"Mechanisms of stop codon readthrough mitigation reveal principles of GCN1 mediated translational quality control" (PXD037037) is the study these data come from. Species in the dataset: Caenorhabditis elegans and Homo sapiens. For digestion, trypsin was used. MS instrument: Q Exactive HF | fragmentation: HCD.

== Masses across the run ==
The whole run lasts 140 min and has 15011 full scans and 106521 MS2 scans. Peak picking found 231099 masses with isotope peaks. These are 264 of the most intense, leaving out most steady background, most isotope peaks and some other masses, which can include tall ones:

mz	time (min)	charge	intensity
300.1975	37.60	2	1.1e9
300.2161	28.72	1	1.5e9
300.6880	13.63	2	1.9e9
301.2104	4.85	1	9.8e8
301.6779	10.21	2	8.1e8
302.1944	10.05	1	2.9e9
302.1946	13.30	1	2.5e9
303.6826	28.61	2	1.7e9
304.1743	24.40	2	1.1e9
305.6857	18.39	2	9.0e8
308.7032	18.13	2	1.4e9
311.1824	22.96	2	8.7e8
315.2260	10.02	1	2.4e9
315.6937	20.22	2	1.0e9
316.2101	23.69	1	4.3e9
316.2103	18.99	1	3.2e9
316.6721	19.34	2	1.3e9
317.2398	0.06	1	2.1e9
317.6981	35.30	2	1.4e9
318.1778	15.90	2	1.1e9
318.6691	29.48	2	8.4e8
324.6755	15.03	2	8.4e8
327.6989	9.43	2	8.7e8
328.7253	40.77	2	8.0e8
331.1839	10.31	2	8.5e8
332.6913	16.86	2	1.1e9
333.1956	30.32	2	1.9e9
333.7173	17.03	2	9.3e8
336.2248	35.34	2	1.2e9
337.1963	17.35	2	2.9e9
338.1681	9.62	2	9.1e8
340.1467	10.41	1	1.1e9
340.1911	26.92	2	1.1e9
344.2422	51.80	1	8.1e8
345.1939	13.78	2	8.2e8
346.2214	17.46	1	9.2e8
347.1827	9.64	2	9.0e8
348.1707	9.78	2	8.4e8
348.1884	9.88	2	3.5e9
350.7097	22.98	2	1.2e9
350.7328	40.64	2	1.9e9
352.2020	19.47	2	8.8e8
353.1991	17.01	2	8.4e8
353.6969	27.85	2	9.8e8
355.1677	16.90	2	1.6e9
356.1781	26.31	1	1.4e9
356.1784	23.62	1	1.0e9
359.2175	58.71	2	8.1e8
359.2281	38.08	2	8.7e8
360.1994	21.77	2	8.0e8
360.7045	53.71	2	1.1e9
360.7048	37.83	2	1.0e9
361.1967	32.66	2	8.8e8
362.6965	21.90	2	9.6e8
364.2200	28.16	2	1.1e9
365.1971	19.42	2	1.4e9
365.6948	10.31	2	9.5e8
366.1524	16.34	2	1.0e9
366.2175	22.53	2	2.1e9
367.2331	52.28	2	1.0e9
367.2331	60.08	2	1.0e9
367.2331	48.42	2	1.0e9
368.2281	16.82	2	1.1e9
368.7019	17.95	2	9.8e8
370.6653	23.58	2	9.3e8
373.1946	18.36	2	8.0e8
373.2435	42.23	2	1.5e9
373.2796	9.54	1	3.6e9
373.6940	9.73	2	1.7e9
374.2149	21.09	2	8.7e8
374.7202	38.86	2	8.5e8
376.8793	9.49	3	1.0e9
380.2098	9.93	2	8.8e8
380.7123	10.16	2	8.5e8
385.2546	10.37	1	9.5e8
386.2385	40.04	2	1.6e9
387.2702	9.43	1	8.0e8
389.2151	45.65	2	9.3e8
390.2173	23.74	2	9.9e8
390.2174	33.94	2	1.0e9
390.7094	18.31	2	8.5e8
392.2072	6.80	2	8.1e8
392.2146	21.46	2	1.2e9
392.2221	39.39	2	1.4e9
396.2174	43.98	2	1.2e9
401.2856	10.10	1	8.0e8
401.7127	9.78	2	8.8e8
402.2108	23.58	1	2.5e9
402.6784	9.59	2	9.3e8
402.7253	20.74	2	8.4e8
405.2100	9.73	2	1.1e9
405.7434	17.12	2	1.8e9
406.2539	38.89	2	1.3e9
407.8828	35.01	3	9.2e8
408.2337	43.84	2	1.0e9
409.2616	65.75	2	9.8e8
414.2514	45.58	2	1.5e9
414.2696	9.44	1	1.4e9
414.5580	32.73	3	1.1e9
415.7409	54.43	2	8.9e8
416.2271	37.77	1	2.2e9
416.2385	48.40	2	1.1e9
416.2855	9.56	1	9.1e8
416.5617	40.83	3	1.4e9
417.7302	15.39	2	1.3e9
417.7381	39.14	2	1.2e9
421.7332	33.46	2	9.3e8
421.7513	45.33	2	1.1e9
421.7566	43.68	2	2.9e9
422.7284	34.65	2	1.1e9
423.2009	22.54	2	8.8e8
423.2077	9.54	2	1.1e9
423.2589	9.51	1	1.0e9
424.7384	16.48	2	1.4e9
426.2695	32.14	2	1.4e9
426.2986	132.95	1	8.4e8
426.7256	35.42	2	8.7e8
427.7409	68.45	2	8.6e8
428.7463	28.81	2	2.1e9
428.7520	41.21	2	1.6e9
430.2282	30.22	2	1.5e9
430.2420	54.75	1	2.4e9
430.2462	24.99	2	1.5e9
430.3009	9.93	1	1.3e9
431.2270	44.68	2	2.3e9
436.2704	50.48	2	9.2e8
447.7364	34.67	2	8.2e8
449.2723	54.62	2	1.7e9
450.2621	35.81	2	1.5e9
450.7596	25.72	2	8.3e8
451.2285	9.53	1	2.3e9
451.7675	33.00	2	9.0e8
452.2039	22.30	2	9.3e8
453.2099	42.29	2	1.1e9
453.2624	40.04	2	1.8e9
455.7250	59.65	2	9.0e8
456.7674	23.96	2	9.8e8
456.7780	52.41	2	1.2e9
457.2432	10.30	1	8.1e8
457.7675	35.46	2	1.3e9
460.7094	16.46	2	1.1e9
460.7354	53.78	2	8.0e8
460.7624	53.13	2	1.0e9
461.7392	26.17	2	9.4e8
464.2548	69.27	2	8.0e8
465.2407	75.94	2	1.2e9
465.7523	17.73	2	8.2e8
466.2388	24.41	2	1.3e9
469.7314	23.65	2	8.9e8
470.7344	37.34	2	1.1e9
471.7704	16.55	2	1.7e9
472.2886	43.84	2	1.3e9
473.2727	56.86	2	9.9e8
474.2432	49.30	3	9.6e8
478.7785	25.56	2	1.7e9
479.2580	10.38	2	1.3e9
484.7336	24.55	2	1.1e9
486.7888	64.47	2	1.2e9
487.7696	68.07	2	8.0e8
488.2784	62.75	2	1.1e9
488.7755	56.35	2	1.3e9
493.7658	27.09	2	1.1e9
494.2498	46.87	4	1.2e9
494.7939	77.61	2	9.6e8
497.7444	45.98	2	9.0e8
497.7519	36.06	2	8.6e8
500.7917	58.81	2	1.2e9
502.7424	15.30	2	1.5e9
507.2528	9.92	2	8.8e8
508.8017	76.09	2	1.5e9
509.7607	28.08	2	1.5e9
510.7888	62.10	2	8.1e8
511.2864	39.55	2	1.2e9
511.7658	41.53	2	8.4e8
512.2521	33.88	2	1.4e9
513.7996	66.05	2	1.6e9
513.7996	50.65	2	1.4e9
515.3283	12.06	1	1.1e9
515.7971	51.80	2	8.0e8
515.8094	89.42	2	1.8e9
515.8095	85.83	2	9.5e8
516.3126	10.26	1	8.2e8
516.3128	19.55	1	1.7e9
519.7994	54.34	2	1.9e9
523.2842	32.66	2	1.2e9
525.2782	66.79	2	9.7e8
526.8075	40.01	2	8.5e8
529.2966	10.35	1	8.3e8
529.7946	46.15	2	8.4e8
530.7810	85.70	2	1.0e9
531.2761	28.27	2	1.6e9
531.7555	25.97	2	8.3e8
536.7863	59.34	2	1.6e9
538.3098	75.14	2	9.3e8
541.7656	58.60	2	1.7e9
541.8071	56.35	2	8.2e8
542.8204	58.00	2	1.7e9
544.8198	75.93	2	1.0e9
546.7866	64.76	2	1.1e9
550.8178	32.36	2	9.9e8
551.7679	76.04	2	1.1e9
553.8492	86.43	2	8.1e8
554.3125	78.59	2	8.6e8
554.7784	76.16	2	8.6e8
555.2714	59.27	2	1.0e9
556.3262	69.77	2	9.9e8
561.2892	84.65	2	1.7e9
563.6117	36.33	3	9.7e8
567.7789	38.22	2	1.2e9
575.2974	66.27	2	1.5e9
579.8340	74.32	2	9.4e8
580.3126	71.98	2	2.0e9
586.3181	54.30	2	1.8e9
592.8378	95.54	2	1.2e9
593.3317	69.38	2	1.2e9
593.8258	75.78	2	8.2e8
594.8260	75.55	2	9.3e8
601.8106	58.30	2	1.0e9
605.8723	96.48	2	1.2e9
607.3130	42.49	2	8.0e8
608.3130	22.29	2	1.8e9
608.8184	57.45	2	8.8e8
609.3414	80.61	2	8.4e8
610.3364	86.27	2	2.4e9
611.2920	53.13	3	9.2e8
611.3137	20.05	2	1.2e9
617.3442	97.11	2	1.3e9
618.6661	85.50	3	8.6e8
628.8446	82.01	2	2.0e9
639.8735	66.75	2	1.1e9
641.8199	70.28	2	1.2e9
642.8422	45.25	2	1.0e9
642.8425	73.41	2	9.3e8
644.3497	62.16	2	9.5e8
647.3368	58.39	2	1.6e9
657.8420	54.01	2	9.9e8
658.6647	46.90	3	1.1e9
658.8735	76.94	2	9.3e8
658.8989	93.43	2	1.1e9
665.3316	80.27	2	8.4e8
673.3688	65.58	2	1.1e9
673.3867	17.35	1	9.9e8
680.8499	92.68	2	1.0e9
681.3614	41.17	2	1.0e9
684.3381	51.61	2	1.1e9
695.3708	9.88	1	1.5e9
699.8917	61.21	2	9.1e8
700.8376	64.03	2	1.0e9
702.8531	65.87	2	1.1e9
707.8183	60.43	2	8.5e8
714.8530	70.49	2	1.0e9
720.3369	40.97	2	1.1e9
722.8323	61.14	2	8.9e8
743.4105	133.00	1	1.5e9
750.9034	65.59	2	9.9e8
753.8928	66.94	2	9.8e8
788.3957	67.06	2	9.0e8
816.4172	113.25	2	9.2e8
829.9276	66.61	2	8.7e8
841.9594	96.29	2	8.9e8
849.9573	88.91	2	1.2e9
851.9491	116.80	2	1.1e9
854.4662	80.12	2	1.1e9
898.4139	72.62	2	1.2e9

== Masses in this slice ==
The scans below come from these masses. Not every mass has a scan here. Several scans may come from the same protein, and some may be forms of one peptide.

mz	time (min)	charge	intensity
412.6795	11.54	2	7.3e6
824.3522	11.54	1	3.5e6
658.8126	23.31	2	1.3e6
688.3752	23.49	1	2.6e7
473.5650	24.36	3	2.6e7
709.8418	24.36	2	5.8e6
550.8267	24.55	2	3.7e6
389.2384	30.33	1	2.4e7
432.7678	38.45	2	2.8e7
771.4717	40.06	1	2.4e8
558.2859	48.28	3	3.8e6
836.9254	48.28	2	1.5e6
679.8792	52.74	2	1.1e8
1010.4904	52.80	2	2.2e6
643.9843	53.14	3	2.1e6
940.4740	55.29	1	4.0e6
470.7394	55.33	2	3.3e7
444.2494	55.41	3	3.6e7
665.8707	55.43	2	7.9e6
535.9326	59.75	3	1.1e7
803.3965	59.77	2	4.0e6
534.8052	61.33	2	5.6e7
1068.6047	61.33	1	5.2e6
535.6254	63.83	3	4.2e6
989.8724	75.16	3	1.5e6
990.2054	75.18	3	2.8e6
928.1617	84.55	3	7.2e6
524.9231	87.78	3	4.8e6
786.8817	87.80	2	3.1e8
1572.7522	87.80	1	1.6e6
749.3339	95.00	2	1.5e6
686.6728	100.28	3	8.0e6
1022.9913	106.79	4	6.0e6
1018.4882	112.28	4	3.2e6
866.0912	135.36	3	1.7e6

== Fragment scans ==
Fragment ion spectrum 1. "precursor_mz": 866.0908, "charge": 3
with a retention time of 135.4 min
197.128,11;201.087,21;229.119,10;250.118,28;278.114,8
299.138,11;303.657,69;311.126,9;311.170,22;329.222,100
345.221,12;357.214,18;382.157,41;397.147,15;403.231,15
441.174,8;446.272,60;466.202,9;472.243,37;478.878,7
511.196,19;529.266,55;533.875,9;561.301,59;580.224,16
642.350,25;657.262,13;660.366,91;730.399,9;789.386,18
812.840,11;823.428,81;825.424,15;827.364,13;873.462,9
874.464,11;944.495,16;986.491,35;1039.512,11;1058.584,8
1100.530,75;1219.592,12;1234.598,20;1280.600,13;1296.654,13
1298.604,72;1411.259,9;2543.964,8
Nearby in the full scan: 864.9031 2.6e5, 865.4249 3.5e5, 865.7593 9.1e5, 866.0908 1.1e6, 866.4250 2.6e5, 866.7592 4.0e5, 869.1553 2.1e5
Peptide call: KFVDGLMIHSGDPVNYYVDTAVR
Certainty: highly likely, 90%
From: Small ribosomal subunit protein uS3 (RPS3, P23396, Homo sapiens)
Assigned peaks: 345.221 -> y3+, 446.272 -> y4+, 561.301 -> y5+, 823.428 -> y7+, 986.491 -> y8+, 1100.530 -> y9+, 1296.654 -> y11+, 1234.598 -> y22++, 660.366 -> b6+, 642.350 -> b6-H2O+, 311.170 -> int. PVN, 397.147 -> int. HSGD, 441.174 -> int. NYY

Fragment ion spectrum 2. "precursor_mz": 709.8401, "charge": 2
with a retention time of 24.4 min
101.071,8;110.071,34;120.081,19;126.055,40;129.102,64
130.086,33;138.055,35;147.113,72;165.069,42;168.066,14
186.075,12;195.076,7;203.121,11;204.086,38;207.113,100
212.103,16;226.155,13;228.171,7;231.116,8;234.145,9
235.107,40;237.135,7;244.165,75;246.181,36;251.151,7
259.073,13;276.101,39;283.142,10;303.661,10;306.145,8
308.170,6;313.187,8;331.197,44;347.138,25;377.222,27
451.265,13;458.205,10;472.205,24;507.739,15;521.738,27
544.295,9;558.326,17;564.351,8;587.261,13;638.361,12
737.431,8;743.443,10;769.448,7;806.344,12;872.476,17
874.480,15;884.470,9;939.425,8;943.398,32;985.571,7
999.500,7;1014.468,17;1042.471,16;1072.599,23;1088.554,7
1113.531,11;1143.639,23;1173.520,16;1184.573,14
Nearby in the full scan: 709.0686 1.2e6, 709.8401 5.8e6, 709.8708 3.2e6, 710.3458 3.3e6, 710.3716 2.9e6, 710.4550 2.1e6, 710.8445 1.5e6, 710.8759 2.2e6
Peptide call: SFANDDRHVMVK
Certainty: highly likely, 90%
From: Spermatid perinuclear RNA-binding protein (STRBP, Q96SI9, Homo sapiens)
Assigned peaks: 147.113 -> y1+, 246.181 -> y2+, 377.222 -> y3+, 769.448 -> y6+, 884.470 -> y7+, 999.500 -> y8+, 1113.531 -> y9+, 1184.573 -> y10+, 235.107 -> b2+, 306.145 -> b3+, 806.344 -> b7+, 943.398 -> b8+, 472.205 -> b8++, 1042.471 -> b9+, 521.738 -> b9++, 1173.520 -> b10+, 587.261 -> b10++, 129.102 -> y1-H2O+, 130.086 -> y1-NH3+, 228.171 -> y2-H2O+, 207.113 -> a2+, 1014.468 -> a9+, 203.121 -> int. VM-CO, 231.116 -> int. VM, 237.135 -> int. HV, 110.071 -> immonium H, 120.081 -> immonium F

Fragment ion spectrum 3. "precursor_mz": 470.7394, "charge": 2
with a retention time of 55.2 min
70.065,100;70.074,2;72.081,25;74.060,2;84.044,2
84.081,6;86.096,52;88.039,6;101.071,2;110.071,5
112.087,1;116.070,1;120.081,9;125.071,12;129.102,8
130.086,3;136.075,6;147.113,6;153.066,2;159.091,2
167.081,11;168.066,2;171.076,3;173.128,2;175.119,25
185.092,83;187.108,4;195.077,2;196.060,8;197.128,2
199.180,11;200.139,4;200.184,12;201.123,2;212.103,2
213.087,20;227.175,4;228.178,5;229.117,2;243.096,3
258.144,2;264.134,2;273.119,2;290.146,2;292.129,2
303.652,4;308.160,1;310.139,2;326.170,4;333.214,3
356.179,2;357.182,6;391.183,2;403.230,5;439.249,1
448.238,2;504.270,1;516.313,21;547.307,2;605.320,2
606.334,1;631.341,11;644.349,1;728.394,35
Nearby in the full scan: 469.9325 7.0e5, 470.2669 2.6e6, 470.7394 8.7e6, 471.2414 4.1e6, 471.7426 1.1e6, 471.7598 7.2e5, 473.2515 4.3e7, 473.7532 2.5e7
Peptide call: DPPDLLDR
Certainty: almost certain, 99%
From: Spermatid perinuclear RNA-binding protein (STRBP, Q96SI9, Homo sapiens)
Assigned peaks: 175.119 -> y1+, 290.146 -> y2+, 403.230 -> y3+, 516.313 -> y4+, 631.341 -> y5+, 728.394 -> y6+, 213.087 -> b2+, 310.139 -> b3+, 273.119 -> y2-NH3+, 195.077 -> b2-H2O+, 292.129 -> b3-H2O+, 88.039 -> a1+, 185.092 -> a2+, 199.180 -> int. LL-CO, 201.123 -> int. DL-CO, 227.175 -> int. LL, 229.117 -> int. DL, 326.170 -> int. PDL, 70.065 -> immonium P, 86.096 -> immonium L/I, 112.087 -> immonium R-NH3

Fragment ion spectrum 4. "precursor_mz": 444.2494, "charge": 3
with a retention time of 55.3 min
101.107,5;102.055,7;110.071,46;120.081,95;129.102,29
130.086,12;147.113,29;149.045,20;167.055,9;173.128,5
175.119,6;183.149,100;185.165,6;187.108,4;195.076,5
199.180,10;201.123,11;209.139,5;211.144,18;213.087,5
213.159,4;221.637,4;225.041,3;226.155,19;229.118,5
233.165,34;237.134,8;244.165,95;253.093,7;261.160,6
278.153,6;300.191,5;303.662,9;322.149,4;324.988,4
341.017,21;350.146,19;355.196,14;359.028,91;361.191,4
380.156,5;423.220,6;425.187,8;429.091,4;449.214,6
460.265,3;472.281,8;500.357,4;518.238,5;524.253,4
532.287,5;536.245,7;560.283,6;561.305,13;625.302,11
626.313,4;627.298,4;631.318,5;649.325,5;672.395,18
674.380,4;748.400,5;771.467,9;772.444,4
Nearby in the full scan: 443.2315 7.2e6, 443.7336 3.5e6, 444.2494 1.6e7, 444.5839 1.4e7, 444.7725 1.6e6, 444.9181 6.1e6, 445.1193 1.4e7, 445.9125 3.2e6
Peptide call: PLPDHVSIVEPK
Certainty: almost certain, 99%
From: Small ribosomal subunit protein uS3 (RPS3, P23396, Homo sapiens)
Assigned peaks: 147.113 -> y1+, 244.165 -> y2+, 187.108 -> y3++, 472.281 -> y4+, 672.395 -> y6+, 771.467 -> y7+, 211.144 -> b2+, 423.220 -> b4+, 560.283 -> b5+, 129.102 -> y1-H2O+, 130.086 -> y1-NH3+, 226.155 -> y2-H2O+, 355.196 -> y3-H2O+, 183.149 -> a2+, 532.287 -> a5+, 300.191 -> int. VSI, 350.146 -> int. PDH, 449.214 -> int. PDHV, 536.245 -> int. PDHVS, 101.107 -> immonium K, 102.055 -> immonium E, 110.071 -> immonium H

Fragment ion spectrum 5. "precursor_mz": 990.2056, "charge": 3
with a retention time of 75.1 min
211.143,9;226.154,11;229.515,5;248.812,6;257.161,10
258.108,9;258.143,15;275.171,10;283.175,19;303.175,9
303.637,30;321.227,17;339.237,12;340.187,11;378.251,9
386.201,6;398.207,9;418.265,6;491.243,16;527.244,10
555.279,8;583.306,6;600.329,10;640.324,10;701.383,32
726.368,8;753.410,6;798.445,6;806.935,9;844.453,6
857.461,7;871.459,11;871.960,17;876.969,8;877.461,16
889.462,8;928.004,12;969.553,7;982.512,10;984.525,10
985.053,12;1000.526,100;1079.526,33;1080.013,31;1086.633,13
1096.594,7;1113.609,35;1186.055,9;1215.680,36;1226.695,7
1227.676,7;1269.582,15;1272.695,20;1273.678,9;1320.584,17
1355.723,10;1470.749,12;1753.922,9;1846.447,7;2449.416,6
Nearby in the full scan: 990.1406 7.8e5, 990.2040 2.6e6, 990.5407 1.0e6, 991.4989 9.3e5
Peptide call: KPLPDHVSIVEPK[Carboxymethyl]DEILPTTPISEQK
Certainty: about even, 40%
Not ruled out: other (about even, 60%)
From: Small ribosomal subunit protein uS3 (RPS3, P23396, Homo sapiens), if the peptide is right
Assigned peaks: 275.171 -> y2+, 491.243 -> y4+, 701.383 -> y6+, 1000.526 -> y9+, 1113.609 -> y10+, 1226.695 -> y11+, 1355.723 -> y12+, 1470.749 -> y13+, 1753.922 -> y15+, 877.461 -> y15++, 226.154 -> b2+, 339.237 -> b3+, 1086.633 -> b10+, 1215.680 -> b11+, 871.960 -> b15++, 257.161 -> y2-H2O+, 258.143 -> y2-NH3+, 386.201 -> y3-H2O+, 982.512 -> y9-H2O+, 1096.594 -> y10-NH3+, 321.227 -> b3-H2O+, 857.461 -> b8-NH3+, 969.553 -> b9-H2O+, 984.525 -> p-NH3+++, 211.143 -> int. PL, 258.108 -> int. EQ, 555.279 -> int. PISEQ

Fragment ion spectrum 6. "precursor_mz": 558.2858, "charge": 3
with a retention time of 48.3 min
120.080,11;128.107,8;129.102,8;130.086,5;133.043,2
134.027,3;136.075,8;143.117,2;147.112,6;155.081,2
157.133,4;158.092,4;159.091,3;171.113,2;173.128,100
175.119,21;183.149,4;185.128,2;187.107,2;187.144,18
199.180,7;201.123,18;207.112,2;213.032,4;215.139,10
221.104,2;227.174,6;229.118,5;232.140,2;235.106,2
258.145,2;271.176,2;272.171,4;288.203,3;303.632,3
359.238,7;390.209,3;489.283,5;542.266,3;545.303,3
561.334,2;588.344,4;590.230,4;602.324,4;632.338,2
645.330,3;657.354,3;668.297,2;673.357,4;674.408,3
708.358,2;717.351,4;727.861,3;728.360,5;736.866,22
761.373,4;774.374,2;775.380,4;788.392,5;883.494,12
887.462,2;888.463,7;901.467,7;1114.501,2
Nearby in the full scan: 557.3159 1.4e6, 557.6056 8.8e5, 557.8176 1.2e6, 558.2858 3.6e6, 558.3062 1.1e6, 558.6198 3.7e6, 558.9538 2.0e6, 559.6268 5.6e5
Peptide call: SIGTC[Carbamidomethyl]N[Deamidated]RPLGAGEALR
Certainty: highly likely, 95%
From: Spermatid perinuclear RNA-binding protein (STRBP, Q96SI9, Homo sapiens)
Assigned peaks: 175.119 -> y1+, 288.203 -> y2+, 359.238 -> y3+, 545.303 -> y5+, 673.357 -> y7+, 883.494 -> y9+, 708.358 -> y13++, 736.866 -> y14++, 201.123 -> b2+, 258.145 -> b3+, 158.092 -> y1-NH3+, 271.176 -> y2-NH3+, 727.861 -> y14-H2O++, 728.360 -> y14-NH3++, 173.128 -> a2+, 143.117 -> int. IG-CO, 157.133 -> int. AL-CO, 171.113 -> int. IG, 185.128 -> int. AL, 133.043 -> immonium C(cam)

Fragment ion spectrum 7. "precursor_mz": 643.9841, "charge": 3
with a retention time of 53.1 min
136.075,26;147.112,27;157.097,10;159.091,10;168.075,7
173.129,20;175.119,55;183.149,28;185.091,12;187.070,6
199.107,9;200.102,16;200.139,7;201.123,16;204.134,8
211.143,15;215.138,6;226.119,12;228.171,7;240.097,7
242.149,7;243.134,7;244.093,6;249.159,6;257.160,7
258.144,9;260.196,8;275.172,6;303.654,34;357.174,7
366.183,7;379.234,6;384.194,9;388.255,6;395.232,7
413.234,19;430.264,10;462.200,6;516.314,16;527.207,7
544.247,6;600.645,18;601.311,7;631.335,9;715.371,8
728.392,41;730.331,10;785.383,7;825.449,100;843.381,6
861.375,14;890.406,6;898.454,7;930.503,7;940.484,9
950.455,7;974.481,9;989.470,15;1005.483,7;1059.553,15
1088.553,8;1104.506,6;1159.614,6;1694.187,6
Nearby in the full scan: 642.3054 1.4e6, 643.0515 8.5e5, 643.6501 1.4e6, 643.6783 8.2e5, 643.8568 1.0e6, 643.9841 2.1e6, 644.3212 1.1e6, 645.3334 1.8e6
Peptide call: KDGENVSMKDPPDLLDR via the M+1 peak
Certainty: almost certain, 99%
From: Spermatid perinuclear RNA-binding protein (STRBP, Q96SI9, Homo sapiens)
Assigned peaks: 175.119 -> y1+, 516.314 -> y4+, 631.335 -> y5+, 728.392 -> y6+, 825.449 -> y7+, 413.234 -> y7++, 940.484 -> y8+, 730.331 -> b7+, 861.375 -> b8+, 989.470 -> b9+, 1104.506 -> b10+, 226.119 -> b2-H2O+, 527.207 -> b5-NH3+, 843.381 -> b8-H2O+, 544.247 -> b10-NH3++, 462.200 -> int. SMKD

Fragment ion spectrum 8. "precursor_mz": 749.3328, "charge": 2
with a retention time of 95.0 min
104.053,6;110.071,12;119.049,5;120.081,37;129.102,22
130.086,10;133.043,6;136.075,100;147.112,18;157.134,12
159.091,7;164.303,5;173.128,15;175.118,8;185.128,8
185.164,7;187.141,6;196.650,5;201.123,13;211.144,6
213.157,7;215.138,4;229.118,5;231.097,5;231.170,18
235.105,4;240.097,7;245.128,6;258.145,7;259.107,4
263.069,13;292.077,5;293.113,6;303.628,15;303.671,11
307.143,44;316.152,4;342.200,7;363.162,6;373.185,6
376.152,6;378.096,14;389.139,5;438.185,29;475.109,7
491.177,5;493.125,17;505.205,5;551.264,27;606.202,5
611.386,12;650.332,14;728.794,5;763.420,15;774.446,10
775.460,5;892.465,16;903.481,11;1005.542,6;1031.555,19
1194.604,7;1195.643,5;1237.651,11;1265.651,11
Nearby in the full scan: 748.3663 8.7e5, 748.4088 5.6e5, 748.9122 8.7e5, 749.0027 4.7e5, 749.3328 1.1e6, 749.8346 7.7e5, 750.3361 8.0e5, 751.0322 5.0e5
Peptide call: DDM[Oxidation]DLELVLMC[Carbamidomethyl]K
Certainty: almost certain, 98%
From: Spermatid perinuclear RNA-binding protein (STRBP, Q96SI9, Homo sapiens)
Assigned peaks: 147.112 -> y1+, 307.143 -> y2+, 438.185 -> y3+, 551.264 -> y4+, 650.332 -> y5+, 763.420 -> y6+, 892.465 -> y7+, 1005.542 -> y8+, 378.096 -> b3+, 493.125 -> b4+, 606.202 -> b5+, 129.102 -> y1-H2O+, 130.086 -> y1-NH3+, 475.109 -> b4-H2O+, 342.200 -> int. ELV, 376.152 -> int. M[Oxidation]DL, 491.177 -> int. DM[Oxidation]DL, 104.053 -> immonium M, 133.043 -> immonium C(cam)

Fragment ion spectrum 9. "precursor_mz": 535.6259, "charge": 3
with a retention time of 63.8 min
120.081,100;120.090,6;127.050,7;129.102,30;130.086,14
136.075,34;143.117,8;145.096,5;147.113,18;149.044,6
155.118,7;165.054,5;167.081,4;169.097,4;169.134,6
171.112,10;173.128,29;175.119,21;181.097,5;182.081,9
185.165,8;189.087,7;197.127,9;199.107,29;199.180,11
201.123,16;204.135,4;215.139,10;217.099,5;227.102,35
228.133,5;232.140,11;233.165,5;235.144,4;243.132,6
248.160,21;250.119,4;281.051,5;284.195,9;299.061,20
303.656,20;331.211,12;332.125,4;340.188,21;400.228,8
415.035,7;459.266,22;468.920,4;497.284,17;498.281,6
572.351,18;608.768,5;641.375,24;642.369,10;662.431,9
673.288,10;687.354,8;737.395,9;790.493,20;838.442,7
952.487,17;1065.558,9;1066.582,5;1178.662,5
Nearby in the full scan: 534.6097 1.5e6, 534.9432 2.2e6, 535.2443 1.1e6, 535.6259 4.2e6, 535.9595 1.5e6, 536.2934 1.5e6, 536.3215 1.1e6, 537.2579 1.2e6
Peptide call: LSPELLNTGRFETK
Certainty: almost certain, 99%
From: Hexokinase-2 (HK2, P52789, Homo sapiens)
Assigned peaks: 147.113 -> y1+, 248.160 -> y2+, 737.395 -> y6+, 838.442 -> y7+, 952.487 -> y8+, 1065.558 -> y9+, 1178.662 -> y10+, 468.920 -> y12+++, 201.123 -> b2+, 129.102 -> y1-H2O+, 130.086 -> y1-NH3+, 173.128 -> a2+, 340.188 -> int. PEL, 120.081 -> immonium F

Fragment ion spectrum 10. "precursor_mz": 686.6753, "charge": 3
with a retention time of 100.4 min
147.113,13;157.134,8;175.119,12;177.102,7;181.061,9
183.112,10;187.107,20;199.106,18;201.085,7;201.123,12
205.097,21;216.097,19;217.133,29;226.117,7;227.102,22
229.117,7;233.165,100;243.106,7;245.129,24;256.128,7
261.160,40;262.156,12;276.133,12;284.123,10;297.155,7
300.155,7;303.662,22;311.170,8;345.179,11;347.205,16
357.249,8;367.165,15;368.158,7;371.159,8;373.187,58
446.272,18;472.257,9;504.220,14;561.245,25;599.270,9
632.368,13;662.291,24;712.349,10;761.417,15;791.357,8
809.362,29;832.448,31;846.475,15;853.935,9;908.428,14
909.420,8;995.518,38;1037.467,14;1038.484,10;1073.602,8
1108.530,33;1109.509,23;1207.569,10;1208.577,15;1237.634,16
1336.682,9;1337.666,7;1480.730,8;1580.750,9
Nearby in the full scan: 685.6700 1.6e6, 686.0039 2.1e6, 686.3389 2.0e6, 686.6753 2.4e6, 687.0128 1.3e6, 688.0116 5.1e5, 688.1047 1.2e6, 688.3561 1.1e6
Peptide call: FGFPEGSVELYAEK[Carboxymethyl]VATR
Certainty: more likely than not, 75%
Not ruled out: other (less likely, 25%)
From: Small ribosomal subunit protein uS3 (RPS3, P23396, Homo sapiens), if the peptide is right
Assigned peaks: 175.119 -> y1+, 347.205 -> y3+, 446.272 -> y4+, 632.368 -> y5+, 761.417 -> y6+, 832.448 -> y7+, 995.518 -> y8+, 1237.634 -> y10+, 853.935 -> y15++, 205.097 -> b2+, 1208.577 -> b11-H2O+, 177.102 -> a2+, 284.123 -> int. PEG, 371.159 -> int. PEGS, 599.270 -> int. PEGSVE

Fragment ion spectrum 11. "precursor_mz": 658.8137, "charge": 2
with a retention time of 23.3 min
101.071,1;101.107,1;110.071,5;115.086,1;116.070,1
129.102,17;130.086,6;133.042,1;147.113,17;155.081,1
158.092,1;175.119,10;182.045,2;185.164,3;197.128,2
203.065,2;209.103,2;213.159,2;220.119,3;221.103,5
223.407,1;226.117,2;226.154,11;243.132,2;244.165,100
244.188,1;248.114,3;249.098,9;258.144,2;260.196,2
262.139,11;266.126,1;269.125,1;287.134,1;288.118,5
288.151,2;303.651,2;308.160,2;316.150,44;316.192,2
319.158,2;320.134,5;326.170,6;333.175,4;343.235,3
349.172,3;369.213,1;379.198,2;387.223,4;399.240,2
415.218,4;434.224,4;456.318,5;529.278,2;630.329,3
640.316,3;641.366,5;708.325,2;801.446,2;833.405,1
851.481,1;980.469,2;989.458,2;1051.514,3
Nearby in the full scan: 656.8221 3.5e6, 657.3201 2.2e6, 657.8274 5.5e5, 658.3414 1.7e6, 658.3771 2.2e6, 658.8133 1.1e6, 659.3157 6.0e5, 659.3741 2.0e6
Peptide call: QHAFNQLESDK
Certainty: almost certain, 99%
From: Polypeptide N-acetylgalactosaminyltransferase 16 (GALNT16, Q8N428, Homo sapiens)
Assigned peaks: 147.113 -> y1+, 262.139 -> y2+, 349.172 -> y3+, 833.405 -> y7+, 980.469 -> y8+, 1051.514 -> y9+, 266.126 -> b2+, 129.102 -> y1-H2O+, 130.086 -> y1-NH3+, 248.114 -> b2-H2O+, 249.098 -> b2-NH3+, 320.134 -> b3-NH3+, 708.325 -> b6-H2O+, 101.071 -> a1+, 101.107 -> immonium K, 110.071 -> immonium H

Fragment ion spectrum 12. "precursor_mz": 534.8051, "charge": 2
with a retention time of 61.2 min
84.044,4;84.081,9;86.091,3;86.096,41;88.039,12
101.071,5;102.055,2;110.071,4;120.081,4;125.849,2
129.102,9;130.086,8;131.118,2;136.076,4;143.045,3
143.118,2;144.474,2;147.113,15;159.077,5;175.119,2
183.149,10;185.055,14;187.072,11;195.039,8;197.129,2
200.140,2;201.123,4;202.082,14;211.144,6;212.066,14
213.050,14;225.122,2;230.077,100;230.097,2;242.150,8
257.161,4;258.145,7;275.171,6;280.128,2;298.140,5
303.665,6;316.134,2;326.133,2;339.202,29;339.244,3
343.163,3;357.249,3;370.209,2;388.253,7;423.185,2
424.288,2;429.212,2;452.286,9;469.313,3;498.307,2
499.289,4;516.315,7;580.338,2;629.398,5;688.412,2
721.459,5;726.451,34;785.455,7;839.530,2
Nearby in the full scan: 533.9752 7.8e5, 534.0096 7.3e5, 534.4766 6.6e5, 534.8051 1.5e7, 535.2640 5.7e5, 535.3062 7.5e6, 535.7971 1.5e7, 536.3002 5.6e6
Peptide call: DNLPIQIQK
Certainty: almost certain, 99%
From: Spermatid perinuclear RNA-binding protein (STRBP, Q96SI9, Homo sapiens)
Assigned peaks: 147.113 -> y1+, 275.171 -> y2+, 388.253 -> y3+, 516.315 -> y4+, 629.398 -> y5+, 726.451 -> y6+, 839.530 -> y7+, 230.077 -> b2+, 343.163 -> b3+, 129.102 -> y1-H2O+, 130.086 -> y1-NH3+, 257.161 -> y2-H2O+, 258.145 -> y2-NH3+, 499.289 -> y4-NH3+, 212.066 -> b2-H2O+, 213.050 -> b2-NH3+, 326.133 -> b3-NH3+, 423.185 -> b4-NH3+, 88.039 -> a1+, 202.082 -> a2+, 183.149 -> int. LP-CO, 211.144 -> int. LP, 242.150 -> int. IQ, 339.202 -> int. PIQ, 370.209 -> int. QIQ, 452.286 -> int. LPIQ, 84.044 -> immonium Q-NH3, 84.081 -> immonium K-NH3, 86.096 -> immonium L/I, 101.071 -> immonium Q

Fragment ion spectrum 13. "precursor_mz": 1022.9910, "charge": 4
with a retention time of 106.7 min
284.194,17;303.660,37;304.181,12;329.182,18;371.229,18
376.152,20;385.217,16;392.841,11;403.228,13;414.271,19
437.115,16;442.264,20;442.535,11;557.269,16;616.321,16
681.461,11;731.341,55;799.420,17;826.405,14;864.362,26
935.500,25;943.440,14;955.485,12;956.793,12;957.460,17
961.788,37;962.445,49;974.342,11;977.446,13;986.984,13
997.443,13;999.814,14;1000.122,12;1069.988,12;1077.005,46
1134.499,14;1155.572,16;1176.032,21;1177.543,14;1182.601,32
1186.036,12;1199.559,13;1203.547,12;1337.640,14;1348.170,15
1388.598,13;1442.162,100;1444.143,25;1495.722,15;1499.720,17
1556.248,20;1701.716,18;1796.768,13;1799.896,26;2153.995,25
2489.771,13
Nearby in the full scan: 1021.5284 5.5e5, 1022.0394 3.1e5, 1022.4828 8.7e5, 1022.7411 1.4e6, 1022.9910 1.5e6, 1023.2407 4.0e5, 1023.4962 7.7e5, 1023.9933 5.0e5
Peptide call: VM[Oxidation]EC[Carbamidomethyl]LASGILLPGGPGLHDPC[Carbamidomethyl]ERDPTDALSYMTIQQK via the M+3 peak
Certainty: highly likely, 90%
From: Spermatid perinuclear RNA-binding protein (STRBP, Q96SI9, Homo sapiens)
Assigned peaks: 403.228 -> y3+, 1182.601 -> y10+, 1495.722 -> y13+, 1077.005 -> y18++, 1134.499 -> y19++, 1442.162 -> y26++, 961.788 -> y26+++, 376.152 -> b3+, 864.362 -> b8+, 977.446 -> b9+, 385.217 -> y3-H2O+, 1444.143 -> b27-NH3++, 284.194 -> int. GIL, 329.182 -> int. LASG, 371.229 -> int. SGIL, 437.115 -> int. M[Oxidation]EC[Carbamidomethyl]

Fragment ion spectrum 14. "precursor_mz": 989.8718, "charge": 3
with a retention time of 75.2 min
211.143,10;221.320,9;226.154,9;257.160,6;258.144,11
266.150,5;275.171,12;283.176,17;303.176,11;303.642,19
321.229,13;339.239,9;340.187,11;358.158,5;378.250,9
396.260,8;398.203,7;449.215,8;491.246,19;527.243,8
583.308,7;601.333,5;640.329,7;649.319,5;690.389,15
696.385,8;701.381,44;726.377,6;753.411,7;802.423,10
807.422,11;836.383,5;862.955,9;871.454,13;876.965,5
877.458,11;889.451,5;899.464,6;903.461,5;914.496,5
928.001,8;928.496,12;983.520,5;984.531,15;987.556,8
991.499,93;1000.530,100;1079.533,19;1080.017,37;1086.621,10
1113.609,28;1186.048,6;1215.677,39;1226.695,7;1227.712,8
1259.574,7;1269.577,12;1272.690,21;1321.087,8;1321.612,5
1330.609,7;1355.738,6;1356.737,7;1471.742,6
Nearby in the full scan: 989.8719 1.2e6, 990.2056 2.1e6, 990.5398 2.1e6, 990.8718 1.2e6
Peptide call: KPLPDHVSIVEPK[Carbamidomethyl]DEILPTTPISEQK
Certainty: more likely than not, 70%
Not ruled out: other (less likely, 30%)
From: Small ribosomal subunit protein uS3 (RPS3, P23396, Homo sapiens), if the peptide is right
Assigned peaks: 275.171 -> y2+, 491.246 -> y4+, 701.381 -> y6+, 802.423 -> y7+, 903.461 -> y8+, 1000.530 -> y9+, 1113.609 -> y10+, 1226.695 -> y11+, 1355.738 -> y12+, 876.965 -> y15++, 226.154 -> b2+, 339.239 -> b3+, 987.556 -> b9+, 1086.621 -> b10+, 1215.677 -> b11+, 871.454 -> b15++, 928.001 -> b16++, 984.531 -> b17++, 257.160 -> y2-H2O+, 258.144 -> y2-NH3+, 983.520 -> y9-NH3+, 321.229 -> b3-H2O+, 862.955 -> b15-NH3++, 211.143 -> int. PL, 283.176 -> int. PK[Carbamidomethyl], 358.158 -> int. DEI, 398.203 -> int. PK[Carbamidomethyl]D, 449.215 -> int. PDHV, 527.243 -> int. EPK[Carbamidomethyl]D, 640.329 -> int. PK[Carbamidomethyl]DEI, 753.411 -> int. PK[Carbamidomethyl]DEIL, 928.496 -> b16++ 13C, 1356.737 -> y12+ 13C

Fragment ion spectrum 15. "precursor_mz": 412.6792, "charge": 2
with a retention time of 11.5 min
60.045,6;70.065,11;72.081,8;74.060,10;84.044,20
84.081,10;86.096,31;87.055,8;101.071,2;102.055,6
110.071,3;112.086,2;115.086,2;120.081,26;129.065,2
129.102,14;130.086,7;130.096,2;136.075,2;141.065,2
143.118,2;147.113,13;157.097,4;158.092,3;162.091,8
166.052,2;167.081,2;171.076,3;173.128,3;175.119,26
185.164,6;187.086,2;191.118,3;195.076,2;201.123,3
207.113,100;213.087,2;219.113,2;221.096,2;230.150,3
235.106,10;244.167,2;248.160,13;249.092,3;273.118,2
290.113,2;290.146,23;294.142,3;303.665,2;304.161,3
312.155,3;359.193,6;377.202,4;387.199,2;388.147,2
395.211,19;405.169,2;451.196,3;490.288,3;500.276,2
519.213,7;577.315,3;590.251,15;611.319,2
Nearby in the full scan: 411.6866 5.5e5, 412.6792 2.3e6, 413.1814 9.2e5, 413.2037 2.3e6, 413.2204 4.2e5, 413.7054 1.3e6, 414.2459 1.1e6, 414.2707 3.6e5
Compared with scan 2, this peptide measures about 594.32 Da lighter. Recurring here: scan 2's b2+. Shifted by that mass: scan 2's y7+ to 290.146 (y2+ here), y8+ to 405.169 (y3+ here), y9+ to 519.213 (y4+ here), y10+ to 590.251 (y5+ here).
Peptide call: SFANDDR
Certainty: almost certain, 99%
From: Spermatid perinuclear RNA-binding protein (STRBP, Q96SI9, Homo sapiens)
Assigned peaks: 175.119 -> y1+, 290.146 -> y2+, 405.169 -> y3+, 519.213 -> y4+, 590.251 -> y5+, 235.106 -> b2+, 158.092 -> y1-NH3+, 273.118 -> y2-NH3+, 388.147 -> y3-NH3+, 60.045 -> a1+, 207.113 -> a2+, 191.118 -> int. FA-CO, 219.113 -> int. FA, 87.055 -> immonium N, 112.086 -> immonium R-NH3, 120.081 -> immonium F

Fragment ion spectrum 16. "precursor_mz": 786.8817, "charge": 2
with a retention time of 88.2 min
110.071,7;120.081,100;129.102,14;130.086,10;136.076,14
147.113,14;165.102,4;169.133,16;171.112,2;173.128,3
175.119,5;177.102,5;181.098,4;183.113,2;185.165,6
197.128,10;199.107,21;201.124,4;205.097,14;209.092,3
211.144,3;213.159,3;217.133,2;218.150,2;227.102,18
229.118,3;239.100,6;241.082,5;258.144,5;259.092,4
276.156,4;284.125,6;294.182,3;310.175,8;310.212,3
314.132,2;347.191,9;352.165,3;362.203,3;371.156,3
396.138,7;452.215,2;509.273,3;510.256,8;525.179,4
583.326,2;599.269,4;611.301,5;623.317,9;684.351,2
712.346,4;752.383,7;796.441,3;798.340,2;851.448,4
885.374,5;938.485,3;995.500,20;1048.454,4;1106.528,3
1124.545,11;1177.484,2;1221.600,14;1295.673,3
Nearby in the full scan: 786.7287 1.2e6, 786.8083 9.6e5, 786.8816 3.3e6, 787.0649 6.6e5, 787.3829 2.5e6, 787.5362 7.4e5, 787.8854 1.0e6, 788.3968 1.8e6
Peptide call: FGFPEGSVELYAEK
Certainty: almost certain, 99%
From: Small ribosomal subunit protein uS3 (RPS3, P23396, Homo sapiens)
Assigned peaks: 147.113 -> y1+, 276.156 -> y2+, 347.191 -> y3+, 510.256 -> y4+, 752.383 -> y6+, 851.448 -> y7+, 938.485 -> y8+, 995.500 -> y9+, 1124.545 -> y10+, 1221.600 -> y11+, 611.301 -> y11++, 205.097 -> b2+, 352.165 -> b3+, 129.102 -> y1-H2O+, 130.086 -> y1-NH3+, 258.144 -> y2-H2O+, 1106.528 -> y10-H2O+, 177.102 -> a2+, 199.107 -> int. PE-CO, 201.124 -> int. VE-CO, 209.092 -> int. PE-H2O, 227.102 -> int. PE, 229.118 -> int. VE, 284.125 -> int. PEG, 371.156 -> int. PEGS, 599.269 -> int. PEGSVE, 120.081 -> immonium F, 136.076 -> immonium Y

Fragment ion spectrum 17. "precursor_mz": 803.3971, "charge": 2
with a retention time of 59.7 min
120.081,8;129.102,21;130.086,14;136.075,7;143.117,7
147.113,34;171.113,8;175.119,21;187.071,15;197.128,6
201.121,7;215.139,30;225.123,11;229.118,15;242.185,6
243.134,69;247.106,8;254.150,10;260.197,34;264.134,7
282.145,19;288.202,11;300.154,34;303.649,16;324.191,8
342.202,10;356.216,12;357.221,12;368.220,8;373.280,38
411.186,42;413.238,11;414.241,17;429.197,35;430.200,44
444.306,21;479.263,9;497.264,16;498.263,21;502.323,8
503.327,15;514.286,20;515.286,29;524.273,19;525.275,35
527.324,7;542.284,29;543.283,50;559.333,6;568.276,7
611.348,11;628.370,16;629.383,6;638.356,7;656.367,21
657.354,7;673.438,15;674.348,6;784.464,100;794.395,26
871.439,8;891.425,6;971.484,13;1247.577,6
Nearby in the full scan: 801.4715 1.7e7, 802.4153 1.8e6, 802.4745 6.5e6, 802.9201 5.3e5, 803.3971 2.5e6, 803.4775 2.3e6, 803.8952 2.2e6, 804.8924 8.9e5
Peptide call: ELVEFAQDDDRLR
Certainty: almost certain, 98%
From: Clathrin interactor 1 (CLINT1, Q14677, Homo sapiens)
Assigned peaks: 175.119 -> y1+, 288.202 -> y2+, 444.306 -> y3+, 559.333 -> y4+, 674.348 -> y5+, 568.276 -> y9++, 243.134 -> b2+, 342.202 -> b3+, 1247.577 -> y10-NH3+, 225.123 -> b2-H2O+, 324.191 -> b3-H2O+, 215.139 -> a2+, 794.395 -> p-H2O++, 120.081 -> immonium F

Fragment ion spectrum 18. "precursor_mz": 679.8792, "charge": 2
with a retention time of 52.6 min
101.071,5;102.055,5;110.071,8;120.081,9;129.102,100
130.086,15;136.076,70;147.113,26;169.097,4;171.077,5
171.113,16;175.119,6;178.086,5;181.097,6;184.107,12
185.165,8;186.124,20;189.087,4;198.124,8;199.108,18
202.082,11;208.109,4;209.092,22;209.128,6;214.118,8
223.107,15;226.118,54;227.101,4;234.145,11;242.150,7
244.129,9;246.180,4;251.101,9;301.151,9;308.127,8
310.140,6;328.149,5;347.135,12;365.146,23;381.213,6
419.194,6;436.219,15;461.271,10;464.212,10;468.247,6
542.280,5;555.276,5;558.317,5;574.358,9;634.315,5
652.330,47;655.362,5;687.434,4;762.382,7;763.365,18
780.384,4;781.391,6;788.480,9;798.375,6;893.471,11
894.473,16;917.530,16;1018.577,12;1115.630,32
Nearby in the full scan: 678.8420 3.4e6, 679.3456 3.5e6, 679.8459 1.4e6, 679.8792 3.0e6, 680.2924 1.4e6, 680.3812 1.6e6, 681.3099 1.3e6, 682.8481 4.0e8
Peptide call: DKPTETLLNTVK
Certainty: almost certain, 99%
From: Spermatid perinuclear RNA-binding protein (STRBP, Q96SI9, Homo sapiens)
Assigned peaks: 147.113 -> y1+, 246.180 -> y2+, 461.271 -> y4+, 574.358 -> y5+, 687.434 -> y6+, 788.480 -> y7+, 917.530 -> y8+, 1018.577 -> y9+, 1115.630 -> y10+, 558.317 -> y10++, 244.129 -> b2+, 129.102 -> y1-H2O+, 130.086 -> y1-NH3+, 226.118 -> b2-H2O+, 227.101 -> b2-NH3+, 328.149 -> b6-NH3++, 542.280 -> int. PTETL, 655.362 -> int. PTETLL, 102.055 -> immonium E

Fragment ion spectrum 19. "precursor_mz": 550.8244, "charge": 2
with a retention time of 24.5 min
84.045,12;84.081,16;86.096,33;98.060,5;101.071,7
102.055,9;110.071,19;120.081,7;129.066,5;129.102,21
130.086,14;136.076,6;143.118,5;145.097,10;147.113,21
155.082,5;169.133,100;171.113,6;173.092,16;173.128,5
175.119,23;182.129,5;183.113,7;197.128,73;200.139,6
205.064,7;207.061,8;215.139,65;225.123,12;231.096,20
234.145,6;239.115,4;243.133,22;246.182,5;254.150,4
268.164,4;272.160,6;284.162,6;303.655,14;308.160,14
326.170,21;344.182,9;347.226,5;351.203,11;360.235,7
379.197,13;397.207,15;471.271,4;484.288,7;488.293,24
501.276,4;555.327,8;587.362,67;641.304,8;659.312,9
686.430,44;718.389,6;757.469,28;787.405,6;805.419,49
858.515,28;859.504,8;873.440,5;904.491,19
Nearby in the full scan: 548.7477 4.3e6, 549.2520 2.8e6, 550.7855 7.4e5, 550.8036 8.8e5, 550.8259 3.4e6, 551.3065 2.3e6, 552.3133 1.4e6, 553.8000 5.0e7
Peptide call: ELTAVVQK[Carbamidomethyl]R
Certainty: highly likely, 90%
From: Small ribosomal subunit protein uS3 (RPS3, P23396, Homo sapiens)
Assigned peaks: 175.119 -> y1+, 360.235 -> y2+, 488.293 -> y3+, 587.362 -> y4+, 686.430 -> y5+, 757.469 -> y6+, 858.515 -> y7+, 243.133 -> b2+, 344.182 -> b3+, 471.271 -> y3-NH3+, 225.123 -> b2-H2O+, 326.170 -> b3-H2O+, 397.207 -> b4-H2O+, 102.055 -> a1+, 215.139 -> a2+, 254.150 -> int. TAV-H2O, 272.160 -> int. TAV, 84.045 -> immonium E-H2O, 86.096 -> immonium L/I, 101.071 -> immonium Q

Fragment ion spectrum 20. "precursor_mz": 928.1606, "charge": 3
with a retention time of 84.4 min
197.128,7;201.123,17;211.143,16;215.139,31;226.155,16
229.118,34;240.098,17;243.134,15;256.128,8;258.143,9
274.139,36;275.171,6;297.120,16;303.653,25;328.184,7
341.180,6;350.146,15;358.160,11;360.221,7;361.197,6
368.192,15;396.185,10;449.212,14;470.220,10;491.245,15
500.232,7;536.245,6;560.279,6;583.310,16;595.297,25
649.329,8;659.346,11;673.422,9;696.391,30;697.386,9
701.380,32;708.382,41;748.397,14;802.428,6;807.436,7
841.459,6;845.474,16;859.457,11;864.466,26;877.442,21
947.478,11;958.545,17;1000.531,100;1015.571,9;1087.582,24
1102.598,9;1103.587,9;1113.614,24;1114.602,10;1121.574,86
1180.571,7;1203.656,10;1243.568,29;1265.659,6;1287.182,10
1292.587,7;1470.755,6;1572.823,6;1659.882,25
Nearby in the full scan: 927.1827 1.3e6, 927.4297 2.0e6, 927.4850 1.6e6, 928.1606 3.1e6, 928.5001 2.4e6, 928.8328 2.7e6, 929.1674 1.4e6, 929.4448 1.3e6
Peptide call: PLPDHVSIVEPKDEILPTTPISEQK
Certainty: almost certain, 99%
From: Small ribosomal subunit protein uS3 (RPS3, P23396, Homo sapiens)
Assigned peaks: 275.171 -> y2+, 491.245 -> y4+, 701.380 -> y6+, 802.428 -> y7+, 1000.531 -> y9+, 1113.614 -> y10+, 1470.755 -> y13+, 211.143 -> b2+, 560.279 -> b5+, 659.346 -> b6+, 859.457 -> b8+, 958.545 -> b9+, 1087.582 -> b10+, 258.143 -> y2-NH3+, 1103.587 -> y20-NH3++, 841.459 -> b8-H2O+, 341.180 -> int. PKD, 350.146 -> int. PDH, 358.160 -> int. DEI, 449.212 -> int. PDHV, 470.220 -> int. EPKD, 536.245 -> int. PDHVS, 583.310 -> int. PKDEI, 649.329 -> int. PDHVSI, 696.391 -> int. PKDEIL

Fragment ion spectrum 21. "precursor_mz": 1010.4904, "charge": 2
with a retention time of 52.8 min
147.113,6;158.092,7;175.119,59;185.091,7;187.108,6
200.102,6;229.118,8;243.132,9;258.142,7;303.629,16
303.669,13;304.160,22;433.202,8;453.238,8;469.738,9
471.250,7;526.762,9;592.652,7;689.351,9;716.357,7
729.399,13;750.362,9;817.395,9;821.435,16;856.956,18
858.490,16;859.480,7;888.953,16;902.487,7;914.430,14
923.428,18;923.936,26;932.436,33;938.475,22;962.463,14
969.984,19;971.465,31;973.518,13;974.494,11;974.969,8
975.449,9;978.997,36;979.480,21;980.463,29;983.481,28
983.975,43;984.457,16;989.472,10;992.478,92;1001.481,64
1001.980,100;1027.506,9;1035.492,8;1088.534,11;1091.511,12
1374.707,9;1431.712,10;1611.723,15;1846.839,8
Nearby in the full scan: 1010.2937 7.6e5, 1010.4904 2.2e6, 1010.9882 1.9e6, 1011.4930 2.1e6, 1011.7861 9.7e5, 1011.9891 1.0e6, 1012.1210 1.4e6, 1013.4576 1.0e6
Against scan 17, the neutral mass is about 414.19 Da heavier. Shared peaks include that scan's b2+ and y1+. Shifted by that mass: that scan's y3+ to 858.490 (y6+ here), y4+ to 973.518 (y7+ here), y5+ to 1088.534 (y8+ here).
Peptide call: ELVEFAQDDDRLREER
Certainty: almost certain, 99%
From: Clathrin interactor 1 (CLINT1, Q14677, Homo sapiens)
Assigned peaks: 175.119 -> y1+, 304.160 -> y2+, 433.202 -> y3+, 858.490 -> y6+, 973.518 -> y7+, 1088.534 -> y8+, 243.132 -> b2+, 471.250 -> b4+, 689.351 -> b6+, 817.395 -> b7+, 932.436 -> b8+, 923.428 -> b15++, 158.092 -> y1-NH3+, 453.238 -> b4-H2O+, 914.430 -> b8-H2O+, 1001.481 -> p-H2O++, 1001.980 -> p-NH3++, 923.936 -> b15++ 13C

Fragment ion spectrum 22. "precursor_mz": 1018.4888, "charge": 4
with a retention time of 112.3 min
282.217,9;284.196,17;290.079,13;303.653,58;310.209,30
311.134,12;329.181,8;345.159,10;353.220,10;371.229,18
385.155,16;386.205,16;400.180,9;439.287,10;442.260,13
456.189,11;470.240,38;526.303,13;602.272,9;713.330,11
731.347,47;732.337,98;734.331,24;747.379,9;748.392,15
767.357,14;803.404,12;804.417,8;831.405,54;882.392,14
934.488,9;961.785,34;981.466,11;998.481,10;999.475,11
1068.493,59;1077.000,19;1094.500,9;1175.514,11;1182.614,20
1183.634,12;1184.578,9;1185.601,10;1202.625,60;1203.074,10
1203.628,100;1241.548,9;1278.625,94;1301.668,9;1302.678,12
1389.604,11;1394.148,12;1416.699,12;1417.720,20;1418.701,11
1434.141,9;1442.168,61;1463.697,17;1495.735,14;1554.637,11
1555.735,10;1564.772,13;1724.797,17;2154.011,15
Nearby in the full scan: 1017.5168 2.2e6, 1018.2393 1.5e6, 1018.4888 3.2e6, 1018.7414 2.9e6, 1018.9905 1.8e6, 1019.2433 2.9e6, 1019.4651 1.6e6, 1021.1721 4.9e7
Peptide call: VMEC[Carbamidomethyl]LASGILLPGGPGLHDPC[Carbamidomethyl]ERDPTDALSYMTIQQK via the M+1 peak
Certainty: less likely, 35%
Not ruled out: other (more likely than not, 65%)
From: Spermatid perinuclear RNA-binding protein (STRBP, Q96SI9, Homo sapiens), if the peptide is right
Assigned peaks: 748.392 -> y6+, 998.481 -> y8+, 1182.614 -> y10+, 1077.000 -> y18++, 1442.168 -> y26++, 961.785 -> y26+++, 999.475 -> y27+++, 1495.735 -> b15+, 386.205 -> y3-NH3+, 981.466 -> y8-NH3+, 1068.493 -> y18-NH3++

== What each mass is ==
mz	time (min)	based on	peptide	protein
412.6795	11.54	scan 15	SFANDDR	STRBP
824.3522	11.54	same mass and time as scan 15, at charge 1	SFANDDR	STRBP
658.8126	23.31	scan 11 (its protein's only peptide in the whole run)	QHAFNQLESDK	GALNT16 (rests on one peptide)
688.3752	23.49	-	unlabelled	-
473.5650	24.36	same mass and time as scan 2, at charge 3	SFANDDRHVMVK	STRBP
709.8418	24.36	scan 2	SFANDDRHVMVK	STRBP
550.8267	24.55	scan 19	ELTAVVQK[Carbamidomethyl]R	RPS3
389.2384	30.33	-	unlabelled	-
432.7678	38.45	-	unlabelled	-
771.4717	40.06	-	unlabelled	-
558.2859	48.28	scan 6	SIGTC[Carbamidomethyl]N[Deamidated]RPLGAGEALR	STRBP
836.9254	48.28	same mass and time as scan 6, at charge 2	SIGTC[Carbamidomethyl]N[Deamidated]RPLGAGEALR	STRBP
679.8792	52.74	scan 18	DKPTETLLNTVK	STRBP
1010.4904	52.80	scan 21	ELVEFAQDDDRLREER	CLINT1
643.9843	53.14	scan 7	KDGENVSMKDPPDLLDR via the M+1 peak	STRBP
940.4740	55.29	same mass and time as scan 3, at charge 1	DPPDLLDR	STRBP
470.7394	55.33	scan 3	DPPDLLDR	STRBP
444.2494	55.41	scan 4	PLPDHVSIVEPK	RPS3
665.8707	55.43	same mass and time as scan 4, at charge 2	PLPDHVSIVEPK	RPS3
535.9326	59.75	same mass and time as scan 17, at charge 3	ELVEFAQDDDRLR	CLINT1
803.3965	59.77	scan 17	ELVEFAQDDDRLR	CLINT1
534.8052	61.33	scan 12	DNLPIQIQK	STRBP
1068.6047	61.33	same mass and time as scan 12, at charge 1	DNLPIQIQK	STRBP
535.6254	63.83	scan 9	LSPELLNTGRFETK	HK2
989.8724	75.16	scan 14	KPLPDHVSIVEPK[Carbamidomethyl]DEILPTTPISEQK (uncertain)	RPS3, if the peptide is right
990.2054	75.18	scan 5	KPLPDHVSIVEPK[Carboxymethyl]DEILPTTPISEQK (only a guess)	RPS3, if the peptide is right
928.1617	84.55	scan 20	PLPDHVSIVEPKDEILPTTPISEQK	RPS3
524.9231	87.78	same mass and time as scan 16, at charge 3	FGFPEGSVELYAEK	RPS3
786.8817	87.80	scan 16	FGFPEGSVELYAEK	RPS3
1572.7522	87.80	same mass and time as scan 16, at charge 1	FGFPEGSVELYAEK	RPS3
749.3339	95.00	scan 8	DDM[Oxidation]DLELVLMC[Carbamidomethyl]K	STRBP
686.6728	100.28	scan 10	FGFPEGSVELYAEK[Carboxymethyl]VATR (uncertain)	RPS3, if the peptide is right
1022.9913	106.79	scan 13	VM[Oxidation]EC[Carbamidomethyl]LASGILLPGGPGLHDPC[Carbamidomethyl]ERDPTDALSYMTIQQK via the M+3 peak	STRBP
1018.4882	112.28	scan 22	VMEC[Carbamidomethyl]LASGILLPGGPGLHDPC[Carbamidomethyl]ERDPTDALSYMTIQQK via the M+1 peak (only a guess)	STRBP, if the peptide is right
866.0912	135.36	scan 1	KFVDGLMIHSGDPVNYYVDTAVR	RPS3

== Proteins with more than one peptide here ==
- Scans 1, 4, 16, 19 and 20: 5 peptides of Small ribosomal subunit protein uS3 (RPS3, P23396, Homo sapiens). These scans cover residues 68-90, 151-173 and 203-227 of its 243 residues. Scans 5, 10 and 14 may belong here too.
- Scans 2, 3, 6, 7, 8, 12, 13, 15 and 18: 9 peptides of Spermatid perinuclear RNA-binding protein (STRBP, Q96SI9, Homo sapiens). These scans cover residues 6-17, 99-131, 176-192, 250-265 and 267-303 of its 672 residues. Scan 22 may belong here too.
- Scans 17 and 21: 2 peptides of Clathrin interactor 1 (CLINT1, Q14677, Homo sapiens). These scans cover residues 134-149 of its 625 residues.